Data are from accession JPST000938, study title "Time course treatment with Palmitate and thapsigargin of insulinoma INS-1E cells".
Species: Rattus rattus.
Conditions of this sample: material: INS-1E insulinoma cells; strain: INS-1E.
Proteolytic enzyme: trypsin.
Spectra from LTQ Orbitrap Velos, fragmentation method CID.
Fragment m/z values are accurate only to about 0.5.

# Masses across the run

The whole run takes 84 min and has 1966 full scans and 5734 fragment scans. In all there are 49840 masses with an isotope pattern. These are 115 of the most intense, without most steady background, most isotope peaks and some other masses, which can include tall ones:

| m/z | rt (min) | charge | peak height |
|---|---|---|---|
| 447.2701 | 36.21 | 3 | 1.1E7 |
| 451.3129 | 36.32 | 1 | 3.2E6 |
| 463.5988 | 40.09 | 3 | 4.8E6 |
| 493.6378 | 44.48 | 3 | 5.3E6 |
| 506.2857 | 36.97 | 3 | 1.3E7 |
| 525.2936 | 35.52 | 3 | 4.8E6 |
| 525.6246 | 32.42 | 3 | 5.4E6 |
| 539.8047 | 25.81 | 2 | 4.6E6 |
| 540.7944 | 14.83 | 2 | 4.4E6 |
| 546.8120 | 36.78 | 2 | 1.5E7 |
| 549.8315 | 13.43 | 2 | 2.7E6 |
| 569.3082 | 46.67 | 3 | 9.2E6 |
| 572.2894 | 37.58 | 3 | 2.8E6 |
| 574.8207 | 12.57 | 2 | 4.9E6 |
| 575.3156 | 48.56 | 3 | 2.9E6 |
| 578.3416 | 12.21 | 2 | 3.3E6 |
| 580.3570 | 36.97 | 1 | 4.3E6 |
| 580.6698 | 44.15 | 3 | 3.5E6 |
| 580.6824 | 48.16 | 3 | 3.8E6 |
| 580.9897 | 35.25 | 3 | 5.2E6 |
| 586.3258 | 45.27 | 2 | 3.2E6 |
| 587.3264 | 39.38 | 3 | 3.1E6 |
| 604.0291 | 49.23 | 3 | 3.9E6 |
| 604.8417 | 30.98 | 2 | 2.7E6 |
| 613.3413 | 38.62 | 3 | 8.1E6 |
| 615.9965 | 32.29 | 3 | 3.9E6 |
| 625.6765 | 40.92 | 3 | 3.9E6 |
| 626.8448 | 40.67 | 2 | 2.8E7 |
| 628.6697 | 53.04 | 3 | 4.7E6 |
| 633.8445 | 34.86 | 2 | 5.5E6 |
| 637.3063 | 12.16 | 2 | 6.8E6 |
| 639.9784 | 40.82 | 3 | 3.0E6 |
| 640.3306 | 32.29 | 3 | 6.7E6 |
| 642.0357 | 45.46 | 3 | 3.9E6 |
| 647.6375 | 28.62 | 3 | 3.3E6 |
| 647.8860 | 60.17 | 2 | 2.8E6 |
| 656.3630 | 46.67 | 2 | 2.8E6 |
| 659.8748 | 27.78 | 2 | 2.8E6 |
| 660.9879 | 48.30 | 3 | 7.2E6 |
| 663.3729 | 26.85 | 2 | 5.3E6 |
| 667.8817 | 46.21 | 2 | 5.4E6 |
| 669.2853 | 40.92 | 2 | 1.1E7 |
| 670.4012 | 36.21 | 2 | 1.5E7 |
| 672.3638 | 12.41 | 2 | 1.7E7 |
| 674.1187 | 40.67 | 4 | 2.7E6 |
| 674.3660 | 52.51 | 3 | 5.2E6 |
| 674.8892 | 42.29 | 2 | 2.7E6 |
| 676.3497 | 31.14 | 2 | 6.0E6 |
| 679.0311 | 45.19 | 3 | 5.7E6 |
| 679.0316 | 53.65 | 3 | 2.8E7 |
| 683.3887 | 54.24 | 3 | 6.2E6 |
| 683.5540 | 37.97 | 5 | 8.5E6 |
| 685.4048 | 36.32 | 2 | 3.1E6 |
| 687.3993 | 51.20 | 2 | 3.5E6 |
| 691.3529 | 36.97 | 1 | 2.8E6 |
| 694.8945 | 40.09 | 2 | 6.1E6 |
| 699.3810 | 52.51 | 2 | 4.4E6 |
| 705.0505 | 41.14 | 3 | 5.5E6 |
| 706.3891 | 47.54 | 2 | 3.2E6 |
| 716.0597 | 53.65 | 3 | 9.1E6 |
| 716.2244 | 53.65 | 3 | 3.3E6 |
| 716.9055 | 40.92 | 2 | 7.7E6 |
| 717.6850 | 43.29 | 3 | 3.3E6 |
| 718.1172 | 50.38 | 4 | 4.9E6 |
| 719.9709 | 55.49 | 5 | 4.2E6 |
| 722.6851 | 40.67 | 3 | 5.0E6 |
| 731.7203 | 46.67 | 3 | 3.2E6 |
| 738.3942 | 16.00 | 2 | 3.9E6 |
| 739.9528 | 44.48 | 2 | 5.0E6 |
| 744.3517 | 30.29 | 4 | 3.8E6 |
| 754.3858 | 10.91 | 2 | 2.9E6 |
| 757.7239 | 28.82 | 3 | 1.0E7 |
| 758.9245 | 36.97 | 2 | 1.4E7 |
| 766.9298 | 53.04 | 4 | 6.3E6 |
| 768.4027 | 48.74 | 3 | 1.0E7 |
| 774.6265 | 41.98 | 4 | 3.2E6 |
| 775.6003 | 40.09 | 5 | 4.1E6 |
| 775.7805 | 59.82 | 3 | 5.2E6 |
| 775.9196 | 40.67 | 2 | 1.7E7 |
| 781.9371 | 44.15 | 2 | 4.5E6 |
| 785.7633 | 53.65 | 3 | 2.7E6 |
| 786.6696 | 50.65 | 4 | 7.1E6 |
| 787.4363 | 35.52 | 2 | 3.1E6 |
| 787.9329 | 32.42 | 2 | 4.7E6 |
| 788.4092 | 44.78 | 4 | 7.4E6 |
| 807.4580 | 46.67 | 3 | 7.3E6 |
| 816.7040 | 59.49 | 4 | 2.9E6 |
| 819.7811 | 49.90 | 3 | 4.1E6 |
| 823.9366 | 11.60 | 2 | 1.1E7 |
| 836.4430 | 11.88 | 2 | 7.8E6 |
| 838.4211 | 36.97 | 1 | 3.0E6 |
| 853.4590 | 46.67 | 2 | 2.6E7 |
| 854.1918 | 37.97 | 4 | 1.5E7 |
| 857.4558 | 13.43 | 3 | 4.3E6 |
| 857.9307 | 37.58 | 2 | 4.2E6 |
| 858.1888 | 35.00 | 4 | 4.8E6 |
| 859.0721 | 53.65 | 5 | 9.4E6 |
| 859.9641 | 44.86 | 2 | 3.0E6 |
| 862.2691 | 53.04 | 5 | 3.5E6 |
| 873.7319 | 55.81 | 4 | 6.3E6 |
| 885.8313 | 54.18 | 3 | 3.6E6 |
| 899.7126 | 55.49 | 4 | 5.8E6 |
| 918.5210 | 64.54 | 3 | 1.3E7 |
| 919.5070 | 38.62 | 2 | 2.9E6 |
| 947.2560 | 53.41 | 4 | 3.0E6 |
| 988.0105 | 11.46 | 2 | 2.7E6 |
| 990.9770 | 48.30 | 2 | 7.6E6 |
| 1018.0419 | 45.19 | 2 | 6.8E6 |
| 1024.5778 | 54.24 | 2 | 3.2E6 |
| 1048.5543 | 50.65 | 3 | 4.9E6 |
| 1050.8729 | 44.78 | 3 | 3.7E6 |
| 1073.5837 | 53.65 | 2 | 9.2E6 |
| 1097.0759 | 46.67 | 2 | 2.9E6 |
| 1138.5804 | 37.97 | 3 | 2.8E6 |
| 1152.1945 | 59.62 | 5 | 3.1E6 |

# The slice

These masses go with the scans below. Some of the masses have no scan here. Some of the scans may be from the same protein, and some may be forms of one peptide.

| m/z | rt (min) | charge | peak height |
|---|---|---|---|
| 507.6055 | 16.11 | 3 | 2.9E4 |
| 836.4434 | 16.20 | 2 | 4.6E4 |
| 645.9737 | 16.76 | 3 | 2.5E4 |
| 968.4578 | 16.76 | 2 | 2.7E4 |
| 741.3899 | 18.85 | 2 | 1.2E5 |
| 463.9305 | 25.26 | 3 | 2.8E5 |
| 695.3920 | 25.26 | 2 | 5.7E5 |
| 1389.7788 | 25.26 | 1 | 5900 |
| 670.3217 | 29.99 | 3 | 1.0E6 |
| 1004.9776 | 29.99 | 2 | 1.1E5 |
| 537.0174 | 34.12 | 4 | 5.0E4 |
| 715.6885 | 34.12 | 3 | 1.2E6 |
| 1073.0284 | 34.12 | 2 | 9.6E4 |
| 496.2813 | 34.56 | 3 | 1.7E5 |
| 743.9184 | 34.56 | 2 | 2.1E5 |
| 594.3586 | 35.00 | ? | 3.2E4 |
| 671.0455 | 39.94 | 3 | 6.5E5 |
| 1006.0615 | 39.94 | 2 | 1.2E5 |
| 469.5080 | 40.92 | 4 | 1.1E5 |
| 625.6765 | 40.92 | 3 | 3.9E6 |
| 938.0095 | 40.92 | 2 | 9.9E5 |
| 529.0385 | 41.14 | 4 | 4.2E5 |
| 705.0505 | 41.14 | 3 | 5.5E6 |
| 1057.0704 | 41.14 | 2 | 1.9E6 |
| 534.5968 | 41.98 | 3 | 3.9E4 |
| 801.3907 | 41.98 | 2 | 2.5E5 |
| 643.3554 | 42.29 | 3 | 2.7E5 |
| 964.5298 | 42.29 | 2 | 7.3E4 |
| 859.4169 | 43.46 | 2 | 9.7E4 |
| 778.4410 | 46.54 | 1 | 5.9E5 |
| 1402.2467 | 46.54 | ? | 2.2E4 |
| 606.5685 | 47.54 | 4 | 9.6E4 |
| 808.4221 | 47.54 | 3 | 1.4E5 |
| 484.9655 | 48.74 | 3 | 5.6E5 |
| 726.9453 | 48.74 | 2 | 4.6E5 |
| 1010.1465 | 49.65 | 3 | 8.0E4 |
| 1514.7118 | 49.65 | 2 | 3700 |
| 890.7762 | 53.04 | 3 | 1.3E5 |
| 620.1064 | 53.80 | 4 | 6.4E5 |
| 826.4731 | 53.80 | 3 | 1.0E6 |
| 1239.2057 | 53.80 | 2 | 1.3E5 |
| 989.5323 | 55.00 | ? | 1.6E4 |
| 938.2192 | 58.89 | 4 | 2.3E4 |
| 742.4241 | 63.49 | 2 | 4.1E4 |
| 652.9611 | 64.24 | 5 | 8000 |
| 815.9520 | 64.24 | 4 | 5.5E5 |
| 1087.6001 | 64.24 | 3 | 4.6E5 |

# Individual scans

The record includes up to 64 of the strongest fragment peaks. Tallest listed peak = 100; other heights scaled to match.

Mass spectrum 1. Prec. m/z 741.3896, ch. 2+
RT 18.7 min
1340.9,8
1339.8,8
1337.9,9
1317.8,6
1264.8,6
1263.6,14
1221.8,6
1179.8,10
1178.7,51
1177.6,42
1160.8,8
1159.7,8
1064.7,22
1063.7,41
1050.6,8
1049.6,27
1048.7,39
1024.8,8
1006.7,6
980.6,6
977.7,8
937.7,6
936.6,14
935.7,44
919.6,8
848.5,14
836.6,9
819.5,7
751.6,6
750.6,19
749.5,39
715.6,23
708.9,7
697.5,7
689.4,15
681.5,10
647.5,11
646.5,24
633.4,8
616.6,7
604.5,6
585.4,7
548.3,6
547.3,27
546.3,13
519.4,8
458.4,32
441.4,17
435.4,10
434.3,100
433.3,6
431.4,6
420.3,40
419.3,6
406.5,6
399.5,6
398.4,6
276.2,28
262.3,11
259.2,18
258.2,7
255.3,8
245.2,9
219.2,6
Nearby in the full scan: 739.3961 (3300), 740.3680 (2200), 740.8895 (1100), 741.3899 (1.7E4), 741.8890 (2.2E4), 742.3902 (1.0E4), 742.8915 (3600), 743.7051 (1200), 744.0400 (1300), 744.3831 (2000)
Interpreted peaks: 262.3 is y2, 458.4 is y4, 646.5 is y6, 848.5 is y8, 935.7 is y9, 1048.7 is y10, 434.3 is b1, 749.5 is b4, 836.6 is b5, 245.2 is y2-17, 441.4 is y4-17, 715.6 is y7-18, 616.6 is b3-18, 819.5 is b5-17, 1006.7 is b7-18, 406.5 is a1, 519.4 is a2, 435.4 is b1 13C, 647.5 is y6 13C, 750.6 is b4 13C, 936.6 is y9 13C, 1049.6 is y10 13C
Candidate peptides:
1. [iTRAQ8plex]-EISDSSTPVSR (0.99)
Source protein: UDP-glucose:glycoprotein glucosyltransferase 1 (Uggt1, Q9JLA3, Rattus norvegicus)

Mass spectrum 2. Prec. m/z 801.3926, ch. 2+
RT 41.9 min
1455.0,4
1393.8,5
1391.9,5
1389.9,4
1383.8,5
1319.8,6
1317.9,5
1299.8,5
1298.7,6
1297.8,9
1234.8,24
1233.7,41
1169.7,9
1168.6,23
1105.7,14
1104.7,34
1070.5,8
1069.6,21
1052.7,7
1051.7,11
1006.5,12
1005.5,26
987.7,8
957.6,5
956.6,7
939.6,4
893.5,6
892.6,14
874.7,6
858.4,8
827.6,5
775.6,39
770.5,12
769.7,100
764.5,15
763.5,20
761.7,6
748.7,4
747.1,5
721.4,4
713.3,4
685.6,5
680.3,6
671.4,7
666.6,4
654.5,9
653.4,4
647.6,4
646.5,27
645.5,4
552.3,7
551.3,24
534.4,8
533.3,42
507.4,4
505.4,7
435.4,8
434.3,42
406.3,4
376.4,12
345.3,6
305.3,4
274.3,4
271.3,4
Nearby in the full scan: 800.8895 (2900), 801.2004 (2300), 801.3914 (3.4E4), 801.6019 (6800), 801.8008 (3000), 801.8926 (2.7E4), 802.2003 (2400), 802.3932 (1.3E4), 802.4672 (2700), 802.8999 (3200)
Interpreted peaks: 551.3 is y4, 680.3 is y5, 956.6 is y7, 1069.6 is y8, 1168.6 is y9, 434.3 is b1, 533.3 is b2, 646.5 is b3, 775.6 is b4, 1051.7 is b6, 406.3 is a1, 505.4 is a2, 435.4 is b1 13C, 534.4 is b2 13C, 552.3 is y4 13C, 647.6 is b3 13C, 957.6 is y7 13C, 1052.7 is b6 13C, 1070.5 is y8 13C, 1169.7 is y9 13C
Candidate peptides:
1. [iTRAQ8plex]-EVLEM[Oxidation]ESAW[Dioxidation]R (0.85)
Source protein: Plectin (Plec, P30427, Rattus norvegicus)

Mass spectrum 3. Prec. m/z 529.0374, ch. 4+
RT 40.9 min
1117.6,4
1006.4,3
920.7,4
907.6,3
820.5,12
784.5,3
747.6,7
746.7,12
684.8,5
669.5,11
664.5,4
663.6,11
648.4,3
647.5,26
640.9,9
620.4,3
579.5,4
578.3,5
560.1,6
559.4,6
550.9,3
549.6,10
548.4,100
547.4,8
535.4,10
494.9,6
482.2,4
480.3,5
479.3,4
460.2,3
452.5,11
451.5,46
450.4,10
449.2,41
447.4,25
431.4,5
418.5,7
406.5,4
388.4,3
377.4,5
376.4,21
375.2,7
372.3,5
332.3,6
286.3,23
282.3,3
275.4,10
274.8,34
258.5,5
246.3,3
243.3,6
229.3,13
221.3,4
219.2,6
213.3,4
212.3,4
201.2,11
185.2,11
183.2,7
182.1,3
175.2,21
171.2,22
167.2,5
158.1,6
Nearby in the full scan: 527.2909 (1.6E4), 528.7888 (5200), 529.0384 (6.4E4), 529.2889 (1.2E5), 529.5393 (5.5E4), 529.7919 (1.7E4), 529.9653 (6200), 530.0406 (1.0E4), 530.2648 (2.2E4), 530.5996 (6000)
Interpreted peaks: 451.5 is y1, 548.4 is y2, 274.8 is y2^2, 663.6 is y3, 332.3 is y3^2, 376.4 is b1, 447.4 is b2, 647.5 is b4, 746.7 is b5, 494.9 is b7^2, 640.9 is b9^2, 669.5 is b10^2, 377.4 is b1 13C, 452.5 is y1 13C, 648.4 is b4 13C, 664.5 is y3 13C, 747.6 is b5 13C
Candidate peptides:
1. [iTRAQ8plex]-AAAEVNQEYGLDPK[iTRAQ8plex] (0.99)
Source protein: Fumarate hydratase, mitochondrial (Fh, P14408, Rattus norvegicus)

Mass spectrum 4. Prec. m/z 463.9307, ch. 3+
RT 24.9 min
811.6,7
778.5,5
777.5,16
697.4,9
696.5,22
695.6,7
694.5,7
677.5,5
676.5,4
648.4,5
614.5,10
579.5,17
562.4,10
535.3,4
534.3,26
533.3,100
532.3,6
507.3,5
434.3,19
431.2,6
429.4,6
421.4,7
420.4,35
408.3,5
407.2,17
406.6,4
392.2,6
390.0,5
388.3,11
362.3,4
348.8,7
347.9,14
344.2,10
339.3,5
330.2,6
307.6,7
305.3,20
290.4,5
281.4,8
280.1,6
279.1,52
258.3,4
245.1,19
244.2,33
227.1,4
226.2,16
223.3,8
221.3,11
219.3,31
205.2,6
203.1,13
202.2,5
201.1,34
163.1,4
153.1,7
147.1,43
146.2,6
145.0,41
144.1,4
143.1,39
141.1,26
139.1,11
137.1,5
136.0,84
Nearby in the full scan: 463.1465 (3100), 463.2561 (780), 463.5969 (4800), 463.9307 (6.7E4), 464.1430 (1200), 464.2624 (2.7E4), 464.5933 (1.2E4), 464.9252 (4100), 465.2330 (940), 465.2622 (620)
Interpreted peaks: 226.2 is y1^2, 532.3 is b4, 434.3 is y1-17, 136.0 is imm(Y)
Candidate peptides:
1. [Acetyl]-ARYVYFPK[iTRAQ8plex] (0.90)
Source protein: RCG61468 (rCG_61468, A6HAS4, Rattus norvegicus)

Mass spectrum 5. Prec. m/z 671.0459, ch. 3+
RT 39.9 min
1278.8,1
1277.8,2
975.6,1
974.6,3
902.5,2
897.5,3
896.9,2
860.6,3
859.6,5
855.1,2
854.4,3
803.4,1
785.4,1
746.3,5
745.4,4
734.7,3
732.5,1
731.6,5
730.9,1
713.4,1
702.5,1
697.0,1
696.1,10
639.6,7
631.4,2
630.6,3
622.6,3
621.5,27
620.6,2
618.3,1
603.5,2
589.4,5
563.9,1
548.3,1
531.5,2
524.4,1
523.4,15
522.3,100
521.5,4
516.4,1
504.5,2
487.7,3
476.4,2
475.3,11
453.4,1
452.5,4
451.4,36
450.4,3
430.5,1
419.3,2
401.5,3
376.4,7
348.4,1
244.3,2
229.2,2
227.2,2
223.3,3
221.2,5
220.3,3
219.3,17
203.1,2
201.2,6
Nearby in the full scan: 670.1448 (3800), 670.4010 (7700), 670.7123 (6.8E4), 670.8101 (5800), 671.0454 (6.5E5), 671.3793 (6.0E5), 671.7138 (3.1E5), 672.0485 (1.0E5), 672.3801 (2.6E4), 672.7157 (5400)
Interpreted peaks: 451.4 is y1, 522.3 is y2, 621.5 is y3, 734.7 is y4, 376.4 is b1, 475.3 is b2, 589.4 is b3, 731.6 is b5, 859.6 is b6, 974.6 is b7, 1277.8 is b10, 639.6 is b10^2, 696.1 is b11^2, 745.4 is b12^2, 452.5 is y1 13C, 476.4 is b2 13C, 523.4 is y2 13C, 622.6 is y3 13C, 732.5 is b5 13C, 860.6 is b6 13C, 975.6 is b7 13C, 1278.8 is b10 13C
Candidate peptides:
1. [iTRAQ8plex]-AVNAAQDSTDLVAK[iTRAQ8plex] (0.99)
Source protein: T-complex protein 1 subunit alpha (Tcp1, P28480, Rattus norvegicus)

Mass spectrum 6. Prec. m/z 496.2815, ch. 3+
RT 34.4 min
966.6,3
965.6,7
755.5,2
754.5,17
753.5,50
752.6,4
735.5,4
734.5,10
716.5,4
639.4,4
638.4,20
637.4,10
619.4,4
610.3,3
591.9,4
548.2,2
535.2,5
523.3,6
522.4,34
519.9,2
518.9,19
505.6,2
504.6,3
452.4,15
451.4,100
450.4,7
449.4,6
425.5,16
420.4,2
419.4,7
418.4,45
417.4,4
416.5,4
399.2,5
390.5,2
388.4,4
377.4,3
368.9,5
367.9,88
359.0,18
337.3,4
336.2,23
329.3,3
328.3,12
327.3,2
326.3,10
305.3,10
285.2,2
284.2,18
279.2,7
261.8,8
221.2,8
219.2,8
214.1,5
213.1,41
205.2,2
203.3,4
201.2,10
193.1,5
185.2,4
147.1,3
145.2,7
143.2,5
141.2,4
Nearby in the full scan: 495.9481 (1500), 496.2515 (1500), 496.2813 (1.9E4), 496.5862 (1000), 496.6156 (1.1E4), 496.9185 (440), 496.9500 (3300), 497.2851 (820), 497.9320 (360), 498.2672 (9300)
Interpreted peaks: 451.4 is y1, 522.4 is y2, 261.8 is y2^2, 637.4 is y3, 734.5 is y4, 367.9 is y4^2, 425.5 is y5^2, 418.4 is b1, 638.4 is b3, 753.5 is b4, 377.4 is b4^2, 965.6 is b6, 518.9 is b7^2, 619.4 is y3-18, 359.0 is y4-18^2, 390.5 is a1, 419.4 is b1 13C, 452.4 is y1 13C, 523.3 is y2 13C, 639.4 is b3 13C, 754.5 is b4 13C, 966.6 is b6 13C
Candidate peptides:
1. [iTRAQ8plex]-LGYDPDAK[iTRAQ8plex] (0.99)
Source protein: WD repeat domain 46 (Wdr46, A0A8J8XQ12, Rattus norvegicus)

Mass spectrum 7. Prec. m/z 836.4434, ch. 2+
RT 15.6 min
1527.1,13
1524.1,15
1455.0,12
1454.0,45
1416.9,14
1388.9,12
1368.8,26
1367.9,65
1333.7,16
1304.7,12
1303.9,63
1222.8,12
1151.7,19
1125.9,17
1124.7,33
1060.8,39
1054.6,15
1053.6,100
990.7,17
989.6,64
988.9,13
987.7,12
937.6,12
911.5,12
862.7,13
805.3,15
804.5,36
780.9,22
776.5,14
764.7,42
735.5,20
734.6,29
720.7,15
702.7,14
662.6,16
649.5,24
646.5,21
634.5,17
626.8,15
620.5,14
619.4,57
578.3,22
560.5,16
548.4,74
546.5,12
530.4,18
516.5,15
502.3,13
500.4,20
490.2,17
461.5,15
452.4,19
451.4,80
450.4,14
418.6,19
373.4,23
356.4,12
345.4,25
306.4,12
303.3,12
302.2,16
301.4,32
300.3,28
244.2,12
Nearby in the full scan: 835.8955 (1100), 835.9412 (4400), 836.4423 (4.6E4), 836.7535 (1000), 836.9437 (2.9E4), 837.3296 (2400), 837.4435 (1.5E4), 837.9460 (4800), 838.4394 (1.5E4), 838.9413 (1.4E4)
Interpreted peaks: 451.4 is y1, 548.4 is y2, 619.4 is y3, 734.6 is y4, 1053.6 is b6, 1124.7 is b7, 530.4 is y2-18, 452.4 is y1 13C, 620.5 is y3 13C, 1054.6 is b6 13C
Candidate peptides:
1. [Acetyl]-M[Oxidation]NDSK[iTRAQ8plex]DAPK[iTRAQ8plex] (0.98)
Source protein: Thioredoxin reductase 1, cytoplasmic (Txnrd1, O89049, Rattus norvegicus)

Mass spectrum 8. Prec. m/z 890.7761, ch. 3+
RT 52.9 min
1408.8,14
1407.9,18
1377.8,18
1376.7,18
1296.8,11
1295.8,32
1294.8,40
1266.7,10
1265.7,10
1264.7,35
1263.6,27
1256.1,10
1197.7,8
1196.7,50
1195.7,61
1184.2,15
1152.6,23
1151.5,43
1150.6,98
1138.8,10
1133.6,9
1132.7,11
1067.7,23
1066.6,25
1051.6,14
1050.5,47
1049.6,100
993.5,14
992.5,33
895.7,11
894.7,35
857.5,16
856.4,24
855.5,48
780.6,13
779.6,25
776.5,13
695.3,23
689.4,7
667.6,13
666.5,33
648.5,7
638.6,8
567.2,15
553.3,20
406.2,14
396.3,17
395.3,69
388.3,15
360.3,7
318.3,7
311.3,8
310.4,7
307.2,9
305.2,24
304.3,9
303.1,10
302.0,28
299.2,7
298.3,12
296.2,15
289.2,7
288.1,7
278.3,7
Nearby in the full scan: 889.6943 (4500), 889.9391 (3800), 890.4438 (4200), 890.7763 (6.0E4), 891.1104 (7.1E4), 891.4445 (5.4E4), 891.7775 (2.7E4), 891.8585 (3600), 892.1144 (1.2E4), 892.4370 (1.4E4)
Interpreted peaks: 395.3 is y3, 567.2 is y5, 695.3 is y6, 855.5 is y7, 992.5 is y8, 1049.6 is y9, 1150.6 is y10, 1263.6 is y11, 1376.7 is y12, 406.2 is b1, 553.3 is b2, 666.5 is b3, 779.6 is b4, 894.7 is b5, 1066.6 is b7, 1195.7 is b8, 1294.8 is b9, 1407.9 is b10, 1138.8 is b18^2, 648.5 is b3-18, 638.6 is a3, 396.3 is y3 13C, 667.6 is b3 13C, 780.6 is b4 13C, 856.4 is y7 13C, 895.7 is b5 13C, 993.5 is y8 13C, 1050.5 is y9 13C, 1151.5 is y10 13C, 1196.7 is b8 13C, 1295.8 is b9 13C, 1377.8 is y12 13C, 1408.8 is b10 13C
Candidate peptides:
1. [iTRAQ8plex]-TFLLDGDEVIITGHC[Carbamidomethyl]QGDGYR (0.99)
Source protein: Fumarylacetoacetase (Fah, P25093, Rattus norvegicus)

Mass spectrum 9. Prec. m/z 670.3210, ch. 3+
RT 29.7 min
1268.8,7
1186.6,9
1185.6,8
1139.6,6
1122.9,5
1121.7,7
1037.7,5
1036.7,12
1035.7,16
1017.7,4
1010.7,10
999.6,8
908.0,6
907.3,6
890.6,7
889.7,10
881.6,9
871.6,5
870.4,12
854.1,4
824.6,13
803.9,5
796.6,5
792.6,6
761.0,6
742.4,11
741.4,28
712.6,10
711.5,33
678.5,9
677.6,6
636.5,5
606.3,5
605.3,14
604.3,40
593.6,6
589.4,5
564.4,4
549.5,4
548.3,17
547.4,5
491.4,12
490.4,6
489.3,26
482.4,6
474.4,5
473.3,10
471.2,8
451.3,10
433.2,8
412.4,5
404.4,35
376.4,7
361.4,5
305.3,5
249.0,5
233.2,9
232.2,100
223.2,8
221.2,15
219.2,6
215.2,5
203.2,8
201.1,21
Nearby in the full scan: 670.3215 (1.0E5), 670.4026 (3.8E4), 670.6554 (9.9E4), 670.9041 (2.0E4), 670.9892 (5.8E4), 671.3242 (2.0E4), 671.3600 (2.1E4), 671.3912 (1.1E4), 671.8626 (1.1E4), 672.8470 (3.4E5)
Interpreted peaks: 232.2 is y2, 361.4 is y3, 489.3 is y4, 604.3 is y5, 741.4 is y6, 870.4 is y7, 999.6 is y8, 1185.6 is y10, 678.5 is y12^2, 404.4 is b1, 491.4 is b2, 711.5 is b4, 824.6 is b5, 881.6 is b6, 1010.7 is b7, 1139.6 is b8, 1268.8 is b9, 761.0 is b11^2, 889.7 is b13^2, 215.2 is y2-17, 471.2 is y4-18, 473.3 is b2-18, 636.5 is b3-18, 376.4 is a1, 490.4 is y4 13C, 605.3 is y5 13C, 712.6 is b4 13C, 742.4 is y6 13C
Candidate peptides:
1. [iTRAQ8plex]-VSYGIGEEEHDQEGR (0.99)
Source protein: DNA repair nuclease/redox regulator APEX1 (Apex1, P43138, Rattus norvegicus)

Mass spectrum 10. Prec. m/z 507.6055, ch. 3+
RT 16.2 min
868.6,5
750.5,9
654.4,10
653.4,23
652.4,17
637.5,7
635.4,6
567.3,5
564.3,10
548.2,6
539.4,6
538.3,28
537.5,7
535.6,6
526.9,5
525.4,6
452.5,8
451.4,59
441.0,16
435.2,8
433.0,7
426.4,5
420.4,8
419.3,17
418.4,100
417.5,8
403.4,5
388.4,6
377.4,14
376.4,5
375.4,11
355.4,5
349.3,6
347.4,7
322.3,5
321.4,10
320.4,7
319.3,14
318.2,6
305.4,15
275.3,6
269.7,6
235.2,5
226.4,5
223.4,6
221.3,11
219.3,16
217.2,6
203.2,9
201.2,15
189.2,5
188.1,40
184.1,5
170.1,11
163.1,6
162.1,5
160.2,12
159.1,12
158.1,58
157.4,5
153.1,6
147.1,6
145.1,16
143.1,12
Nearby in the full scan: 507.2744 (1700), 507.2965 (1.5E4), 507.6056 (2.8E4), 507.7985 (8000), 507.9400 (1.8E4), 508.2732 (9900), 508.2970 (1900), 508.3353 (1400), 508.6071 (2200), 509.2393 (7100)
Interpreted peaks: 451.4 is y1, 538.3 is y2, 269.7 is y2^2, 653.4 is y3, 418.4 is b1, 652.4 is b3, 377.4 is b4^2, 419.3 is b1 13C, 452.5 is y1 13C, 539.4 is y2 13C, 654.4 is y3 13C
Candidate peptides:
1. [iTRAQ8plex]-LSM[Oxidation]TDDSK[iTRAQ8plex] (0.95)
Source protein: Dual E2 ubiquitin-conjugating enzyme/E3 ubiquitin-protein ligase BIRC6 (Birc6, A0A0G2JZ53, Rattus norvegicus)

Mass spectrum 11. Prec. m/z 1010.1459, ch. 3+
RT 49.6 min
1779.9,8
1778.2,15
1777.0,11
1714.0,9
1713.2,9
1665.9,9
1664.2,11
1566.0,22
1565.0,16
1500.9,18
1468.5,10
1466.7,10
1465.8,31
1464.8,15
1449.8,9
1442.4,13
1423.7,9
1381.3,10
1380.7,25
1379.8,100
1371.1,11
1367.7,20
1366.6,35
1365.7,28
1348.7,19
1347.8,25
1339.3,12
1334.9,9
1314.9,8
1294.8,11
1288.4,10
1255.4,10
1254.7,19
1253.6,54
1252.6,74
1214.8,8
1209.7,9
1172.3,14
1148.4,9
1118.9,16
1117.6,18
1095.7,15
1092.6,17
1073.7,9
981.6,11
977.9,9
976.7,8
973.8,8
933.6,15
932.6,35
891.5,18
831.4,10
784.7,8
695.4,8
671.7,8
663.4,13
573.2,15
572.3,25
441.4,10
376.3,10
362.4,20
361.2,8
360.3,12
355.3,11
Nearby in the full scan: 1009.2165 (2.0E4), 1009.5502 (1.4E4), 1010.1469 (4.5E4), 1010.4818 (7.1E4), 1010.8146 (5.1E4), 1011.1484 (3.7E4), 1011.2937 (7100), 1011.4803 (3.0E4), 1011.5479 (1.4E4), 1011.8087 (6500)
Interpreted peaks: 572.3 is y6, 831.4 is y8, 932.6 is y9, 1092.6 is y10, 1252.6 is y11, 1365.7 is y12, 1464.8 is y13, 891.5 is b5, 1117.6 is b7, 1449.8 is b10, 1565.0 is b11, 1777.0 is b13, 976.7 is a6, 933.6 is y9 13C, 1253.6 is y11 13C
Candidate peptides:
1. [iTRAQ8plex]-TAERELLM[Oxidation]NADVIC[Carbamidomethyl]C[Carbamidomethyl]TC[Carbamidomethyl]VGAGDPR (0.90)
Source protein: Regulator of nonsense transcripts 1 (Upf1, A0A0U1RS25, Rattus norvegicus)

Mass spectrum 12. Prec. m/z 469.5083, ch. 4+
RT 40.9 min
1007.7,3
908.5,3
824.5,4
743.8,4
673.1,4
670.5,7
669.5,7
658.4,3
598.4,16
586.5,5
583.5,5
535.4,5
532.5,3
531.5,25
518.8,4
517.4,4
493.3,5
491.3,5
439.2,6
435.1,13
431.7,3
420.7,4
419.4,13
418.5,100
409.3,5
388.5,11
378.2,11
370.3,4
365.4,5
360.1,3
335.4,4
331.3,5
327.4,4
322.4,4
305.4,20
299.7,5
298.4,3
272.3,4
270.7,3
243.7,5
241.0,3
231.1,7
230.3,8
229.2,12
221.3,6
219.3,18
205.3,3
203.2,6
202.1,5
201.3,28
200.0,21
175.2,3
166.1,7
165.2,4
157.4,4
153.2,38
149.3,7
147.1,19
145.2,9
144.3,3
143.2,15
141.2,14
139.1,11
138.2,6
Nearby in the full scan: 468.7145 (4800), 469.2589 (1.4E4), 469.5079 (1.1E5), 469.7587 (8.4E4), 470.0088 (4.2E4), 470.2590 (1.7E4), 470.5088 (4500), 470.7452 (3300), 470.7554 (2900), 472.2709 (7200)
Interpreted peaks: 598.4 is y2, 669.5 is y3, 435.1 is y5^2, 673.1 is y9^2, 418.5 is b1, 531.5 is b2, 908.5 is b5, 1007.7 is b6, 419.4 is b1 13C, 532.5 is b2 13C
Candidate peptides:
1. [iTRAQ8plex]-LIDDM[Oxidation]VAQAM[Oxidation]K[iTRAQ8plex] (0.95)
Source protein: Isocitrate dehydrogenase [NADP] cytoplasmic (Idh1, P41562, Rattus norvegicus)

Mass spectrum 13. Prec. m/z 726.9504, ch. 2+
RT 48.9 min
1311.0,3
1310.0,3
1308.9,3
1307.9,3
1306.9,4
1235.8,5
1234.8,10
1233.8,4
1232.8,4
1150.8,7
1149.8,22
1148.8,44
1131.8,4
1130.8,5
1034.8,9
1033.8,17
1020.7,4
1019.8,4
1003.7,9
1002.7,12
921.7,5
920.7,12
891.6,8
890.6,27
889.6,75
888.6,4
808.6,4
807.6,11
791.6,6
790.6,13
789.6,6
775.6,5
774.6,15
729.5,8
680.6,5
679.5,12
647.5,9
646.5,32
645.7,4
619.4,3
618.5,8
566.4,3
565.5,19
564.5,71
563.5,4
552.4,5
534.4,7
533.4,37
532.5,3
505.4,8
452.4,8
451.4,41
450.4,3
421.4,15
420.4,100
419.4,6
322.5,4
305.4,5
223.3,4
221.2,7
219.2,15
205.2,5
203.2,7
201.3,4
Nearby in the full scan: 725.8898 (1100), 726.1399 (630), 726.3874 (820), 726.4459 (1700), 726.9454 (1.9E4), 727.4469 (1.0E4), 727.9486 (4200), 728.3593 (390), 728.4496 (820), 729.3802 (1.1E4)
Interpreted peaks: 451.4 is y1, 564.5 is y2, 679.5 is y3, 807.6 is y4, 920.7 is y5, 1033.8 is y6, 420.4 is b1, 533.4 is b2, 646.5 is b3, 774.6 is b4, 889.6 is b5, 1002.7 is b6, 789.6 is y4-18, 790.6 is y4-17, 505.4 is a2, 618.5 is a3, 421.4 is b1 13C, 452.4 is y1 13C, 534.4 is b2 13C, 565.5 is y2 13C, 647.5 is b3 13C, 680.6 is y3 13C, 775.6 is b4 13C, 791.6 is y4-17 13C, 808.6 is y4 13C, 890.6 is b5 13C, 921.7 is y5 13C, 1003.7 is b6 13C, 1034.8 is y6 13C
Candidate peptides:
1. [iTRAQ8plex]-DLLQDLK[iTRAQ8plex] (0.99)
Source protein: Parafibromin (Cdc73, Q4V8C8, Rattus norvegicus)

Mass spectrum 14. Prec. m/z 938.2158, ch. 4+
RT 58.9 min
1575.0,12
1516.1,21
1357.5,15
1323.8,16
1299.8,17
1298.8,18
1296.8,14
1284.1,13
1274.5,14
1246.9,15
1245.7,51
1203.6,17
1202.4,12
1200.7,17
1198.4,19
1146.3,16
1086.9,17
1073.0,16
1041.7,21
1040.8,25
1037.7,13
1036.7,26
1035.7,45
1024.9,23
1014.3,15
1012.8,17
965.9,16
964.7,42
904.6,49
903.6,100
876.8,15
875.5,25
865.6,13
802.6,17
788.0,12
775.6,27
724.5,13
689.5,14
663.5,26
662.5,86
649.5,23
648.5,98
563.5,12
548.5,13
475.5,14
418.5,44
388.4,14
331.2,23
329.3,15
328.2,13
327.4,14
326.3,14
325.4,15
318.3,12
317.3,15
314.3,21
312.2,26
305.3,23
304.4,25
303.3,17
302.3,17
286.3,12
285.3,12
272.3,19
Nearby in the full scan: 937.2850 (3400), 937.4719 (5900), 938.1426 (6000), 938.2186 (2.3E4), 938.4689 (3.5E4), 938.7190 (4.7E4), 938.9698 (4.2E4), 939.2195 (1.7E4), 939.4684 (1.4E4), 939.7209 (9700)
Interpreted peaks: 331.2 is y3, 388.4 is y4, 648.5 is y6, 964.7 is y9, 1035.7 is y10, 1245.7 is y12, 1274.5 is y22^2, 418.5 is b1, 662.5 is b3, 775.6 is b4, 903.6 is b5, 1040.8 is b6, 1203.6 is b7, 314.3 is y3-17, 649.5 is y6 13C, 663.5 is b3 13C, 904.6 is b5 13C, 1036.7 is y10 13C
Candidate peptides:
1. [iTRAQ8plex]-LEDLQHM[Dioxidation]C[Carbamidomethyl]LELTVWDREPLASNDFLGGVR (0.85)
Source protein: Synaptotagmin-like protein 4 (Sytl4, Q8VHQ7, Rattus norvegicus)

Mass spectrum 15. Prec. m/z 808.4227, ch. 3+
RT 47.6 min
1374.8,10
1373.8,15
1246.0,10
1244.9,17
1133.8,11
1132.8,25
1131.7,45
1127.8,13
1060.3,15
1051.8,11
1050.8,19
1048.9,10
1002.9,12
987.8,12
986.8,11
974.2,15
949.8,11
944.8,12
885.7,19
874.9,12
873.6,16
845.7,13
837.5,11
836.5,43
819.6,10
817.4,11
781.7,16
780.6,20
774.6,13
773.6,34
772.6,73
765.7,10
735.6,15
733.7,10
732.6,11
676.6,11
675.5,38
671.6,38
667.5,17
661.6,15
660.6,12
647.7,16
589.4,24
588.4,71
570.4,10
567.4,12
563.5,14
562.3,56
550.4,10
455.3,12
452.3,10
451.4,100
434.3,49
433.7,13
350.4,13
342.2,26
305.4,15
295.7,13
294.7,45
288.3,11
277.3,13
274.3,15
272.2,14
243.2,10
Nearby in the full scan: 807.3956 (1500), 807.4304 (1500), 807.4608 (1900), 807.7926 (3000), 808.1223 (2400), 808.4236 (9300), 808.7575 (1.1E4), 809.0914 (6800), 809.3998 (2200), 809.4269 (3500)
Interpreted peaks: 451.4 is y1, 588.4 is y2, 294.7 is y2^2, 735.6 is y3, 836.5 is y4, 949.8 is y5, 1050.8 is y6, 817.4 is y11^2, 874.9 is y12^2, 434.3 is b1, 562.3 is b2, 675.5 is b3, 1131.7 is b7, 1244.9 is b8, 1373.8 is b9, 570.4 is y2-18, 819.6 is y4-17, 772.6 is b4-18, 452.3 is y1 13C, 563.5 is b2 13C, 589.4 is y2 13C, 676.6 is b3 13C, 773.6 is b4-18 13C, 837.5 is y4 13C, 1051.8 is y6 13C, 1132.8 is b7 13C, 1246.0 is b8 13C, 1374.8 is b9 13C
Candidate peptides:
1. [iTRAQ8plex]-EQLDPDELETITM[Oxidation]HK[iTRAQ8plex] (0.99)
Source protein: UDP-glucose:glycoprotein glucosyltransferase 1 (Uggt1, Q9JLA3, Rattus norvegicus)

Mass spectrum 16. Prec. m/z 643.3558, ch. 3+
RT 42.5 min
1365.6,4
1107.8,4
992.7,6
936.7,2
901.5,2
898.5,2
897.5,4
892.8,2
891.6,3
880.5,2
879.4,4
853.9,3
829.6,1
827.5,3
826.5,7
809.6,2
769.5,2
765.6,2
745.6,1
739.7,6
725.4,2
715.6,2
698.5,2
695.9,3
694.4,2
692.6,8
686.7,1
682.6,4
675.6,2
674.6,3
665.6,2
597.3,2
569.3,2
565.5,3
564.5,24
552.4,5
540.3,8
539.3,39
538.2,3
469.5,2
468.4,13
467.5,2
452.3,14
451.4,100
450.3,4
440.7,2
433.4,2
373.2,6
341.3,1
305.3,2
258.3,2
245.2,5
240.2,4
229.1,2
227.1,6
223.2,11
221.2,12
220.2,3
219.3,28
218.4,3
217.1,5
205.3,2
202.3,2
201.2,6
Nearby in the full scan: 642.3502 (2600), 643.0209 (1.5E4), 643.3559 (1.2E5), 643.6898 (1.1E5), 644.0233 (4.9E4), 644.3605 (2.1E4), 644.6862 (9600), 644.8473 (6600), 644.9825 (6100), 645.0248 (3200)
Interpreted peaks: 451.4 is y1, 564.5 is y2, 692.6 is y3, 936.7 is y5, 468.4 is b1, 539.3 is b2, 879.4 is b5, 992.7 is b6, 1107.8 is b7, 739.7 is b10^2, 433.4 is y1-18, 452.3 is y1 13C, 469.5 is b1 13C, 540.3 is b2 13C, 565.5 is y2 13C, 880.5 is b5 13C
Candidate peptides:
1. [iTRAQ8plex]-YAPENLDEQIK[iTRAQ8plex] (0.99)
Source protein: Complex I assembly factor ACAD9, mitochondrial (Acad9, B1WC61, Rattus norvegicus)

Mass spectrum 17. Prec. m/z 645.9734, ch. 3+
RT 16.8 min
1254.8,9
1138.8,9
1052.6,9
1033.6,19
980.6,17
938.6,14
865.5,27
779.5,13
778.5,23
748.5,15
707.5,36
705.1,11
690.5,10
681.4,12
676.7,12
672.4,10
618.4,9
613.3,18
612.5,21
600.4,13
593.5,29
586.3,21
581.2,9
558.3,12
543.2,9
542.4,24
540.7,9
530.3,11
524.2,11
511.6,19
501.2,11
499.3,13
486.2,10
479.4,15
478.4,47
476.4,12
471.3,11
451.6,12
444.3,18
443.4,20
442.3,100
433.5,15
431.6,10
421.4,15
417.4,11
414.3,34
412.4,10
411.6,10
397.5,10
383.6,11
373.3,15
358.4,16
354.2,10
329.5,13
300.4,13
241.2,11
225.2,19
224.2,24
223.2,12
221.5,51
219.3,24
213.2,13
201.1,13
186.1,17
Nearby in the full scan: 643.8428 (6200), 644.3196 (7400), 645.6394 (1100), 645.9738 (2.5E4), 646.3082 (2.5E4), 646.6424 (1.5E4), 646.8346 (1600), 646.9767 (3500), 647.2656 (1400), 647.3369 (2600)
Interpreted peaks: 421.4 is y3, 478.4 is y4, 593.5 is y5, 707.5 is y6, 778.5 is y7, 865.5 is y8, 433.5 is y8^2, 980.6 is y9, 442.3 is b1, 221.5 is b1^2, 586.3 is b3, 672.4 is b11^2, 414.3 is a1, 479.4 is y4 13C, 779.5 is y7 13C
Candidate peptides:
1. [iTRAQ8plex]-HSGPN[Deamidated]SADSANDGFVR (0.90)
Source protein: Heterogeneous nuclear ribonucleoprotein F (Hnrnpf, Q794E4, Rattus norvegicus)

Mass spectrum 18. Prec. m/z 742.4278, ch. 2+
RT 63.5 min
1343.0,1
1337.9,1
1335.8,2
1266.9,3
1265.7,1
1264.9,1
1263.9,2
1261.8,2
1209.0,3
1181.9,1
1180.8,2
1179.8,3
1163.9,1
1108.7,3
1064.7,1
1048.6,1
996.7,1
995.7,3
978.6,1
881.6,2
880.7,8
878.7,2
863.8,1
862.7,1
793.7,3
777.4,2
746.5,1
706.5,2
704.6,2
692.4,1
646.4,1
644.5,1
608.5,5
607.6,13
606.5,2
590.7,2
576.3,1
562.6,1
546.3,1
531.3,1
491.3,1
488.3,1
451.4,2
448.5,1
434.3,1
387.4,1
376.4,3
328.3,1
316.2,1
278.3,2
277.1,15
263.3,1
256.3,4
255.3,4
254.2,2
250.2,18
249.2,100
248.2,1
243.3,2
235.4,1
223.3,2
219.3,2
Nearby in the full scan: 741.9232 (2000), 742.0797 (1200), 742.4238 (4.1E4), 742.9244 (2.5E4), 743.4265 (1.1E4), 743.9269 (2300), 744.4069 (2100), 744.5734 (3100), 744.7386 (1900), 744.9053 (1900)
Interpreted peaks: 451.4 is y1, 607.6 is y2, 793.7 is y3, 608.5 is y2 13C
Candidate peptides:
1. [iTRAQ8plex]-DVGDWRK[iTRAQ8plex] (0.60)
Source protein: Troponin I, fast skeletal muscle (Tnni2, P27768, Rattus norvegicus), if the peptide is right

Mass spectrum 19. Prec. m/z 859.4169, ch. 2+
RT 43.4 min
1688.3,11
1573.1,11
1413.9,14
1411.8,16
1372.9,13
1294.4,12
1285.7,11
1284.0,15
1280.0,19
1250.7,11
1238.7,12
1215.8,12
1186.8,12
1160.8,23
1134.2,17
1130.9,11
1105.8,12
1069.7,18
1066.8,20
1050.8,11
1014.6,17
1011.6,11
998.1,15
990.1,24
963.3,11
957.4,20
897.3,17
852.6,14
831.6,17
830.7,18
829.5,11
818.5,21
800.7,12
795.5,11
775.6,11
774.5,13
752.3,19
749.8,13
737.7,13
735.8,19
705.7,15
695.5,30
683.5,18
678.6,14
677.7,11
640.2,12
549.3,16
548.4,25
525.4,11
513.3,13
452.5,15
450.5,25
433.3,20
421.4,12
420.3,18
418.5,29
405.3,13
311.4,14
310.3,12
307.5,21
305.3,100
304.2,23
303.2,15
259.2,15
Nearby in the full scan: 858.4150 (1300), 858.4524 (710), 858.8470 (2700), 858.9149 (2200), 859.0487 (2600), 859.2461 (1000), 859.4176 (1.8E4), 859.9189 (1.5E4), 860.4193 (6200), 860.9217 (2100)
Interpreted peaks: no ion series assigned
Candidate peptides: no peptide assigned

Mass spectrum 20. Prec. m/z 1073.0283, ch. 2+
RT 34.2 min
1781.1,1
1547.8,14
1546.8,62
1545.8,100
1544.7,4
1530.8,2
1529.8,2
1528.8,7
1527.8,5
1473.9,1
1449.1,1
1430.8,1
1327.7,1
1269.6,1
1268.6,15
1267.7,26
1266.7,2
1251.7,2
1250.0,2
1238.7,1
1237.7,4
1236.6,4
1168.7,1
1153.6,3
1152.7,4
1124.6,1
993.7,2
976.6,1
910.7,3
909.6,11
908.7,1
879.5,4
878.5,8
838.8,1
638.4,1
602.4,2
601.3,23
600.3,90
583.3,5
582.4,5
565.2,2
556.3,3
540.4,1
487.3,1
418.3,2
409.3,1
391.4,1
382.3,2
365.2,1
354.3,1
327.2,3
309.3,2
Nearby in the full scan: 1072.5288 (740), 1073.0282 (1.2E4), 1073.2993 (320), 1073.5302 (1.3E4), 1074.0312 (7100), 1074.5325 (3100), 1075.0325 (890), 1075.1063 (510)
Interpreted peaks: 600.3 is y5, 878.5 is y7, 1236.6 is y10, 418.3 is b1, 638.4 is b3, 909.6 is b5, 1152.7 is b7, 1267.7 is b8, 1430.8 is b9, 1545.8 is b10, 582.4 is y5-18, 1527.8 is b10-18, 1528.8 is b10-17, 601.3 is y5 13C, 879.5 is y7 13C, 910.7 is b5 13C, 1153.6 is b7 13C, 1268.6 is b8 13C, 1529.8 is b10-17 13C, 1546.8 is b10 13C
Candidate peptides:
1. [iTRAQ8plex]-LYGRDNEDYDPQTVR (0.99)
Source protein: ubiquitinyl hydrolase 1 (Usp9x, A0A0G2K2C7, Rattus norvegicus)

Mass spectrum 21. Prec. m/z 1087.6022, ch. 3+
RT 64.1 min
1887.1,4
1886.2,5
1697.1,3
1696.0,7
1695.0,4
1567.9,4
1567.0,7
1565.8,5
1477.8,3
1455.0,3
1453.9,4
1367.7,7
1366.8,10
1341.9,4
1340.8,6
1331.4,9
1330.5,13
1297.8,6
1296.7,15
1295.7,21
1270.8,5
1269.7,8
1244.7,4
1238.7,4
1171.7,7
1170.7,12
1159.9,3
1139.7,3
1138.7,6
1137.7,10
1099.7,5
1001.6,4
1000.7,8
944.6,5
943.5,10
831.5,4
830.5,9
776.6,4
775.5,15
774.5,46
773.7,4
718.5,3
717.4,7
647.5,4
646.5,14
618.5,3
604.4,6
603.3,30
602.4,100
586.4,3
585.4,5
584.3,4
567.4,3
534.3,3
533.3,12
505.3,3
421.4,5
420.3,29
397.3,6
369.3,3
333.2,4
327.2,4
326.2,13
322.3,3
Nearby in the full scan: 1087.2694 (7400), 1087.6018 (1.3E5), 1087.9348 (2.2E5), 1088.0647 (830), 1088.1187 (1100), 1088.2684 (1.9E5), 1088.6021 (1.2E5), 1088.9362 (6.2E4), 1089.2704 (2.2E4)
Interpreted peaks: 333.2 is y3, 602.4 is y6, 717.4 is y7, 830.5 is y8, 943.5 is y9, 1137.7 is y11, 1238.7 is y12, 1295.7 is y13, 1366.8 is y14, 1565.8 is y16, 1695.0 is y17, 420.3 is b1, 533.3 is b2, 646.5 is b3, 774.5 is b4, 1000.7 is b6, 1099.7 is b7, 1170.7 is b8, 1269.7 is b9, 1340.8 is b10, 1453.9 is b11, 1567.0 is b12, 1696.0 is b13, 1159.9 is b20^2, 1330.5 is b23^2, 584.3 is y6-18, 585.4 is y6-17, 1477.8 is y15-17, 618.5 is a3, 421.4 is b1 13C, 534.3 is b2 13C, 603.3 is y6 13C, 647.5 is b3 13C, 718.5 is y7 13C, 775.5 is b4 13C, 831.5 is y8 13C, 944.6 is y9 13C, 1001.6 is b6 13C, 1138.7 is y11 13C, 1171.7 is b8 13C, 1270.8 is b9 13C, 1296.7 is y13 13C, 1341.9 is b10 13C, 1367.7 is y14 13C, 1455.0 is b11 13C, 1567.9 is b12 13C, 1697.1 is b13 13C
Candidate peptides:
1. [iTRAQ8plex]-DLLQPEVAVALLEAQAGTGHIIDPATSAR (0.99)
Source protein: Plectin (Plec, P30427, Rattus norvegicus)

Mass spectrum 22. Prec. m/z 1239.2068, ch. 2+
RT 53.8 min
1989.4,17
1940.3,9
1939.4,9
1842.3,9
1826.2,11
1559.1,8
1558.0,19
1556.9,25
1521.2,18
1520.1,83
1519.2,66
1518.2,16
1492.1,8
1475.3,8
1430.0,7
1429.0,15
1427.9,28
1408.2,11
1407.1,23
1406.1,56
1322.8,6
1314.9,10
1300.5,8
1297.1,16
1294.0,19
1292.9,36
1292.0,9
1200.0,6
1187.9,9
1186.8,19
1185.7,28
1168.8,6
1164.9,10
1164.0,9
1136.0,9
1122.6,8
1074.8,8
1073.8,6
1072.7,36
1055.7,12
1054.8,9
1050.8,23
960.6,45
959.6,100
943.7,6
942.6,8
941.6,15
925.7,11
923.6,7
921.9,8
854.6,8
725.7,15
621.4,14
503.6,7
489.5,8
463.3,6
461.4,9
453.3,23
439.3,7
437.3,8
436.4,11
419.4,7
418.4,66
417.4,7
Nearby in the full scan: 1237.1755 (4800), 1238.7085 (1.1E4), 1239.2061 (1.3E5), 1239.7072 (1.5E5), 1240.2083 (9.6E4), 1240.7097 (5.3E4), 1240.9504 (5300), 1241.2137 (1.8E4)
Interpreted peaks: 621.4 is y5, 959.6 is y8, 1072.7 is y9, 1185.7 is y10, 1314.9 is y11, 1427.9 is y12, 1556.9 is y13, 1989.4 is y14, 418.4 is b1, 489.5 is b2, 921.9 is b3, 1050.8 is b4, 1164.0 is b5, 1292.9 is b6, 1406.1 is b7, 1519.2 is b8, 1122.6 is b14^2, 941.6 is y8-18, 1168.8 is y10-17, 461.4 is a2, 1136.0 is a5, 1055.7 is y9-17 or b13-18^2, 419.4 is b1 13C, 960.6 is y8 13C, 1073.8 is y9 13C, 1186.8 is y10 13C, 1294.0 is b6 13C, 1407.1 is b7 13C, 1429.0 is y12 13C, 1558.0 is y13 13C
Candidate peptides:
1. [iTRAQ8plex]-IAK[iTRAQ8plex]ELEIIPLQRDDES (0.99)
Source protein: Inositol monophosphatase 1 (Impa1, P97697, Rattus norvegicus)

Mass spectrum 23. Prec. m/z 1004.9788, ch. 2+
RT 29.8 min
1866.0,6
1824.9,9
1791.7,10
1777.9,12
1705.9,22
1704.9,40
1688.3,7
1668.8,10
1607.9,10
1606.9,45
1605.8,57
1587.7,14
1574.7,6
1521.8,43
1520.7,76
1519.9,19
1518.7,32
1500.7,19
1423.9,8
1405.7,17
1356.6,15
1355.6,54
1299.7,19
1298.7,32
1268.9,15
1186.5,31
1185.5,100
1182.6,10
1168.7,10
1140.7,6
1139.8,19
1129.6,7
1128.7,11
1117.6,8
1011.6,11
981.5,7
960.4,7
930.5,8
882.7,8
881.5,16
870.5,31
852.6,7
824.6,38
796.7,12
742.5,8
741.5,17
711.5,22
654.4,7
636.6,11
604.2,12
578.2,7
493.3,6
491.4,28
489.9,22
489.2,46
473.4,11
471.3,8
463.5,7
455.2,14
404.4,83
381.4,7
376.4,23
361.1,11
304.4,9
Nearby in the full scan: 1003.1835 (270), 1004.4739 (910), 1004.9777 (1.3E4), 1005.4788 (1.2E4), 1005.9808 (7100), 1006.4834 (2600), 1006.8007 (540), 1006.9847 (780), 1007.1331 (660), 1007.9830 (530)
The same neutral mass as scan 9, at another charge and at about the same time. Recurring here: scan 9's b5, b6, b9, y4, y5, y6, y7 and y10.
Interpreted peaks: 489.2 is y4, 604.2 is y5, 741.5 is y6, 870.5 is y7, 1128.7 is y9, 1185.5 is y10, 1298.7 is y11, 1355.6 is y12, 1518.7 is y13, 1605.8 is y14, 404.4 is b1, 491.4 is b2, 654.4 is b3, 711.5 is b4, 824.6 is b5, 881.5 is b6, 1268.9 is b9, 1405.7 is b10, 1520.7 is b11, 1777.9 is b13, 471.3 is y4-18, 852.6 is y7-18, 981.5 is y8-18, 1500.7 is y13-18, 1587.7 is y14-18, 473.4 is b2-18, 636.6 is b3-18, 376.4 is a1, 463.5 is a2, 796.7 is a5, 742.5 is y6 13C, 1129.6 is y9 13C, 1186.5 is y10 13C, 1299.7 is y11 13C, 1356.6 is y12 13C, 1521.8 is b11 13C, 1606.9 is y14 13C
Candidate peptides:
1. [iTRAQ8plex]-VSYGIGEEEHDQEGR (0.99)
Source protein: DNA repair nuclease/redox regulator APEX1 (Apex1, P43138, Rattus norvegicus)

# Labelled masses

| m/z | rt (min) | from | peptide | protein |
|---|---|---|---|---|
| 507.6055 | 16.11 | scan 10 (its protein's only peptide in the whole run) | [iTRAQ8plex]-LSM[Oxidation]TDDSK[iTRAQ8plex] | Birc6 (rests on one peptide) |
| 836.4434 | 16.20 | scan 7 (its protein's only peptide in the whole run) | [Acetyl]-M[Oxidation]NDSK[iTRAQ8plex]DAPK[iTRAQ8plex] | Txnrd1 (rests on one peptide) |
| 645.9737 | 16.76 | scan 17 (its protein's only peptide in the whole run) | [iTRAQ8plex]-HSGPN[Deamidated]SADSANDGFVR | Hnrnpf (rests on one peptide) |
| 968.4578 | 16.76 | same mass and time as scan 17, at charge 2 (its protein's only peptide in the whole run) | [iTRAQ8plex]-HSGPN[Deamidated]SADSANDGFVR | Hnrnpf (rests on one peptide) |
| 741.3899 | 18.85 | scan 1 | [iTRAQ8plex]-EISDSSTPVSR | Uggt1 |
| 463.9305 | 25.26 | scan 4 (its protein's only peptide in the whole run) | [Acetyl]-ARYVYFPK[iTRAQ8plex] | RCG61468 (A6HAS4) (rests on one peptide) |
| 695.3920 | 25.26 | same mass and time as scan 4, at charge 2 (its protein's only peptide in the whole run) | [Acetyl]-ARYVYFPK[iTRAQ8plex] | RCG61468 (A6HAS4) (rests on one peptide) |
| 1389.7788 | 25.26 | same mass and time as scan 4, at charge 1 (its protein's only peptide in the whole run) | [Acetyl]-ARYVYFPK[iTRAQ8plex] | RCG61468 (A6HAS4) (rests on one peptide) |
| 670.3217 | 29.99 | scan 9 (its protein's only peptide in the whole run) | [iTRAQ8plex]-VSYGIGEEEHDQEGR | Apex1 (rests on one peptide) |
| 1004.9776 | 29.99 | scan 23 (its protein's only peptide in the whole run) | [iTRAQ8plex]-VSYGIGEEEHDQEGR | Apex1 (rests on one peptide) |
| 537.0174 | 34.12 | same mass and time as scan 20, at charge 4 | [iTRAQ8plex]-LYGRDNEDYDPQTVR | Usp9x |
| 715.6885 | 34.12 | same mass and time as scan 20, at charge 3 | [iTRAQ8plex]-LYGRDNEDYDPQTVR | Usp9x |
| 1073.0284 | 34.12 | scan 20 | [iTRAQ8plex]-LYGRDNEDYDPQTVR | Usp9x |
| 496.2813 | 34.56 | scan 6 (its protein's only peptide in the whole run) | [iTRAQ8plex]-LGYDPDAK[iTRAQ8plex] | Wdr46 (rests on one peptide) |
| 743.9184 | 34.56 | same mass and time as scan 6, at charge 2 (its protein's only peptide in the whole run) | [iTRAQ8plex]-LGYDPDAK[iTRAQ8plex] | Wdr46 (rests on one peptide) |
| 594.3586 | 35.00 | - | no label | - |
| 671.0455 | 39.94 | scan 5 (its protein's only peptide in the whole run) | [iTRAQ8plex]-AVNAAQDSTDLVAK[iTRAQ8plex] | Tcp1 (rests on one peptide) |
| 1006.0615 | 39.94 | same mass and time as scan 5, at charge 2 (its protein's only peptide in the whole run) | [iTRAQ8plex]-AVNAAQDSTDLVAK[iTRAQ8plex] | Tcp1 (rests on one peptide) |
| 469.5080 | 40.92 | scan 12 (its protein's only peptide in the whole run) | [iTRAQ8plex]-LIDDM[Oxidation]VAQAM[Oxidation]K[iTRAQ8plex] | Idh1 (rests on one peptide) |
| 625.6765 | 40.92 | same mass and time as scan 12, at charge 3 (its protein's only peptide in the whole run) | [iTRAQ8plex]-LIDDM[Oxidation]VAQAM[Oxidation]K[iTRAQ8plex] | Idh1 (rests on one peptide) |
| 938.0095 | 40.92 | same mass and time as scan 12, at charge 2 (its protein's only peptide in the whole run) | [iTRAQ8plex]-LIDDM[Oxidation]VAQAM[Oxidation]K[iTRAQ8plex] | Idh1 (rests on one peptide) |
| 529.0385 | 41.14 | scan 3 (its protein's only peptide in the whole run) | [iTRAQ8plex]-AAAEVNQEYGLDPK[iTRAQ8plex] | Fh (rests on one peptide) |
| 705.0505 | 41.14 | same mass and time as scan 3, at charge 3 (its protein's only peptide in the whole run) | [iTRAQ8plex]-AAAEVNQEYGLDPK[iTRAQ8plex] | Fh (rests on one peptide) |
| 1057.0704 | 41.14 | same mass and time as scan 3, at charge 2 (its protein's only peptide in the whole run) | [iTRAQ8plex]-AAAEVNQEYGLDPK[iTRAQ8plex] | Fh (rests on one peptide) |
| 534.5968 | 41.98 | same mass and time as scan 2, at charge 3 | [iTRAQ8plex]-EVLEM[Oxidation]ESAW[Dioxidation]R | Plec |
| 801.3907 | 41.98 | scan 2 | [iTRAQ8plex]-EVLEM[Oxidation]ESAW[Dioxidation]R | Plec |
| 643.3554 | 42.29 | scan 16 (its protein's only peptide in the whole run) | [iTRAQ8plex]-YAPENLDEQIK[iTRAQ8plex] | Acad9 (rests on one peptide) |
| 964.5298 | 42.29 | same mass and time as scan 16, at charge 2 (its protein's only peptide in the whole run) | [iTRAQ8plex]-YAPENLDEQIK[iTRAQ8plex] | Acad9 (rests on one peptide) |
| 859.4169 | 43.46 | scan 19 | no label | - |
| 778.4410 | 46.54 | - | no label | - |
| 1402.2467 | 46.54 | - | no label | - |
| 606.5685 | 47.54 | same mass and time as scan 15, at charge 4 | [iTRAQ8plex]-EQLDPDELETITM[Oxidation]HK[iTRAQ8plex] | Uggt1 |
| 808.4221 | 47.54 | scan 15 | [iTRAQ8plex]-EQLDPDELETITM[Oxidation]HK[iTRAQ8plex] | Uggt1 |
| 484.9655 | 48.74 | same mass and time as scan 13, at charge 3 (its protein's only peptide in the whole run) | [iTRAQ8plex]-DLLQDLK[iTRAQ8plex] | Cdc73 (rests on one peptide) |
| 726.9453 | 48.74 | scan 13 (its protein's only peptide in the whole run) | [iTRAQ8plex]-DLLQDLK[iTRAQ8plex] | Cdc73 (rests on one peptide) |
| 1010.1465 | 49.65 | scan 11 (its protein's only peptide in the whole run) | [iTRAQ8plex]-TAERELLM[Oxidation]NADVIC[Carbamidomethyl]C[Carbamidomethyl]TC[Carbamidomethyl]VGAGDPR | Upf1 (rests on one peptide) |
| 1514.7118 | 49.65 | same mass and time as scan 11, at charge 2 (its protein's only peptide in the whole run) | [iTRAQ8plex]-TAERELLM[Oxidation]NADVIC[Carbamidomethyl]C[Carbamidomethyl]TC[Carbamidomethyl]VGAGDPR | Upf1 (rests on one peptide) |
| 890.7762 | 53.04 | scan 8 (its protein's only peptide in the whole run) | [iTRAQ8plex]-TFLLDGDEVIITGHC[Carbamidomethyl]QGDGYR | Fah (rests on one peptide) |
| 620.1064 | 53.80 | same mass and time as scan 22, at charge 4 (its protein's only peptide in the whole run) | [iTRAQ8plex]-IAK[iTRAQ8plex]ELEIIPLQRDDES | Impa1 (rests on one peptide) |
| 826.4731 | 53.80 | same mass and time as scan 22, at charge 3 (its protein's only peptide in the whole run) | [iTRAQ8plex]-IAK[iTRAQ8plex]ELEIIPLQRDDES | Impa1 (rests on one peptide) |
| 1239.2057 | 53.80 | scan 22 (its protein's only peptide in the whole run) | [iTRAQ8plex]-IAK[iTRAQ8plex]ELEIIPLQRDDES | Impa1 (rests on one peptide) |
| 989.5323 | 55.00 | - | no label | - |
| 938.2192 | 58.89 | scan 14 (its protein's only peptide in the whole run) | [iTRAQ8plex]-LEDLQHM[Dioxidation]C[Carbamidomethyl]LELTVWDREPLASNDFLGGVR | Sytl4 (rests on one peptide) |
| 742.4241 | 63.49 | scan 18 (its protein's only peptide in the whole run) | [iTRAQ8plex]-DVGDWRK[iTRAQ8plex] (uncertain) | Tnni2, if the peptide is right (rests on one peptide) |
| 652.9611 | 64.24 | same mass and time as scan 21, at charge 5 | [iTRAQ8plex]-DLLQPEVAVALLEAQAGTGHIIDPATSAR | Plec |
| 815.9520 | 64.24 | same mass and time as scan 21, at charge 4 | [iTRAQ8plex]-DLLQPEVAVALLEAQAGTGHIIDPATSAR | Plec |
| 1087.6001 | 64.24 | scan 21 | [iTRAQ8plex]-DLLQPEVAVALLEAQAGTGHIIDPATSAR | Plec |

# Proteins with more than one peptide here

- Scans 1 and 15: 2 peptides of UDP-glucose:glycoprotein glucosyltransferase 1 (Uggt1, Q9JLA3, Rattus norvegicus). These scans cover residues 644-658 and 802-812 of its 1551 residues.
- Scans 2 and 21: 2 peptides of Plectin (Plec, P30427, Rattus norvegicus). These scans cover residues 3187-3215 and 3815-3824 of its 4687 residues.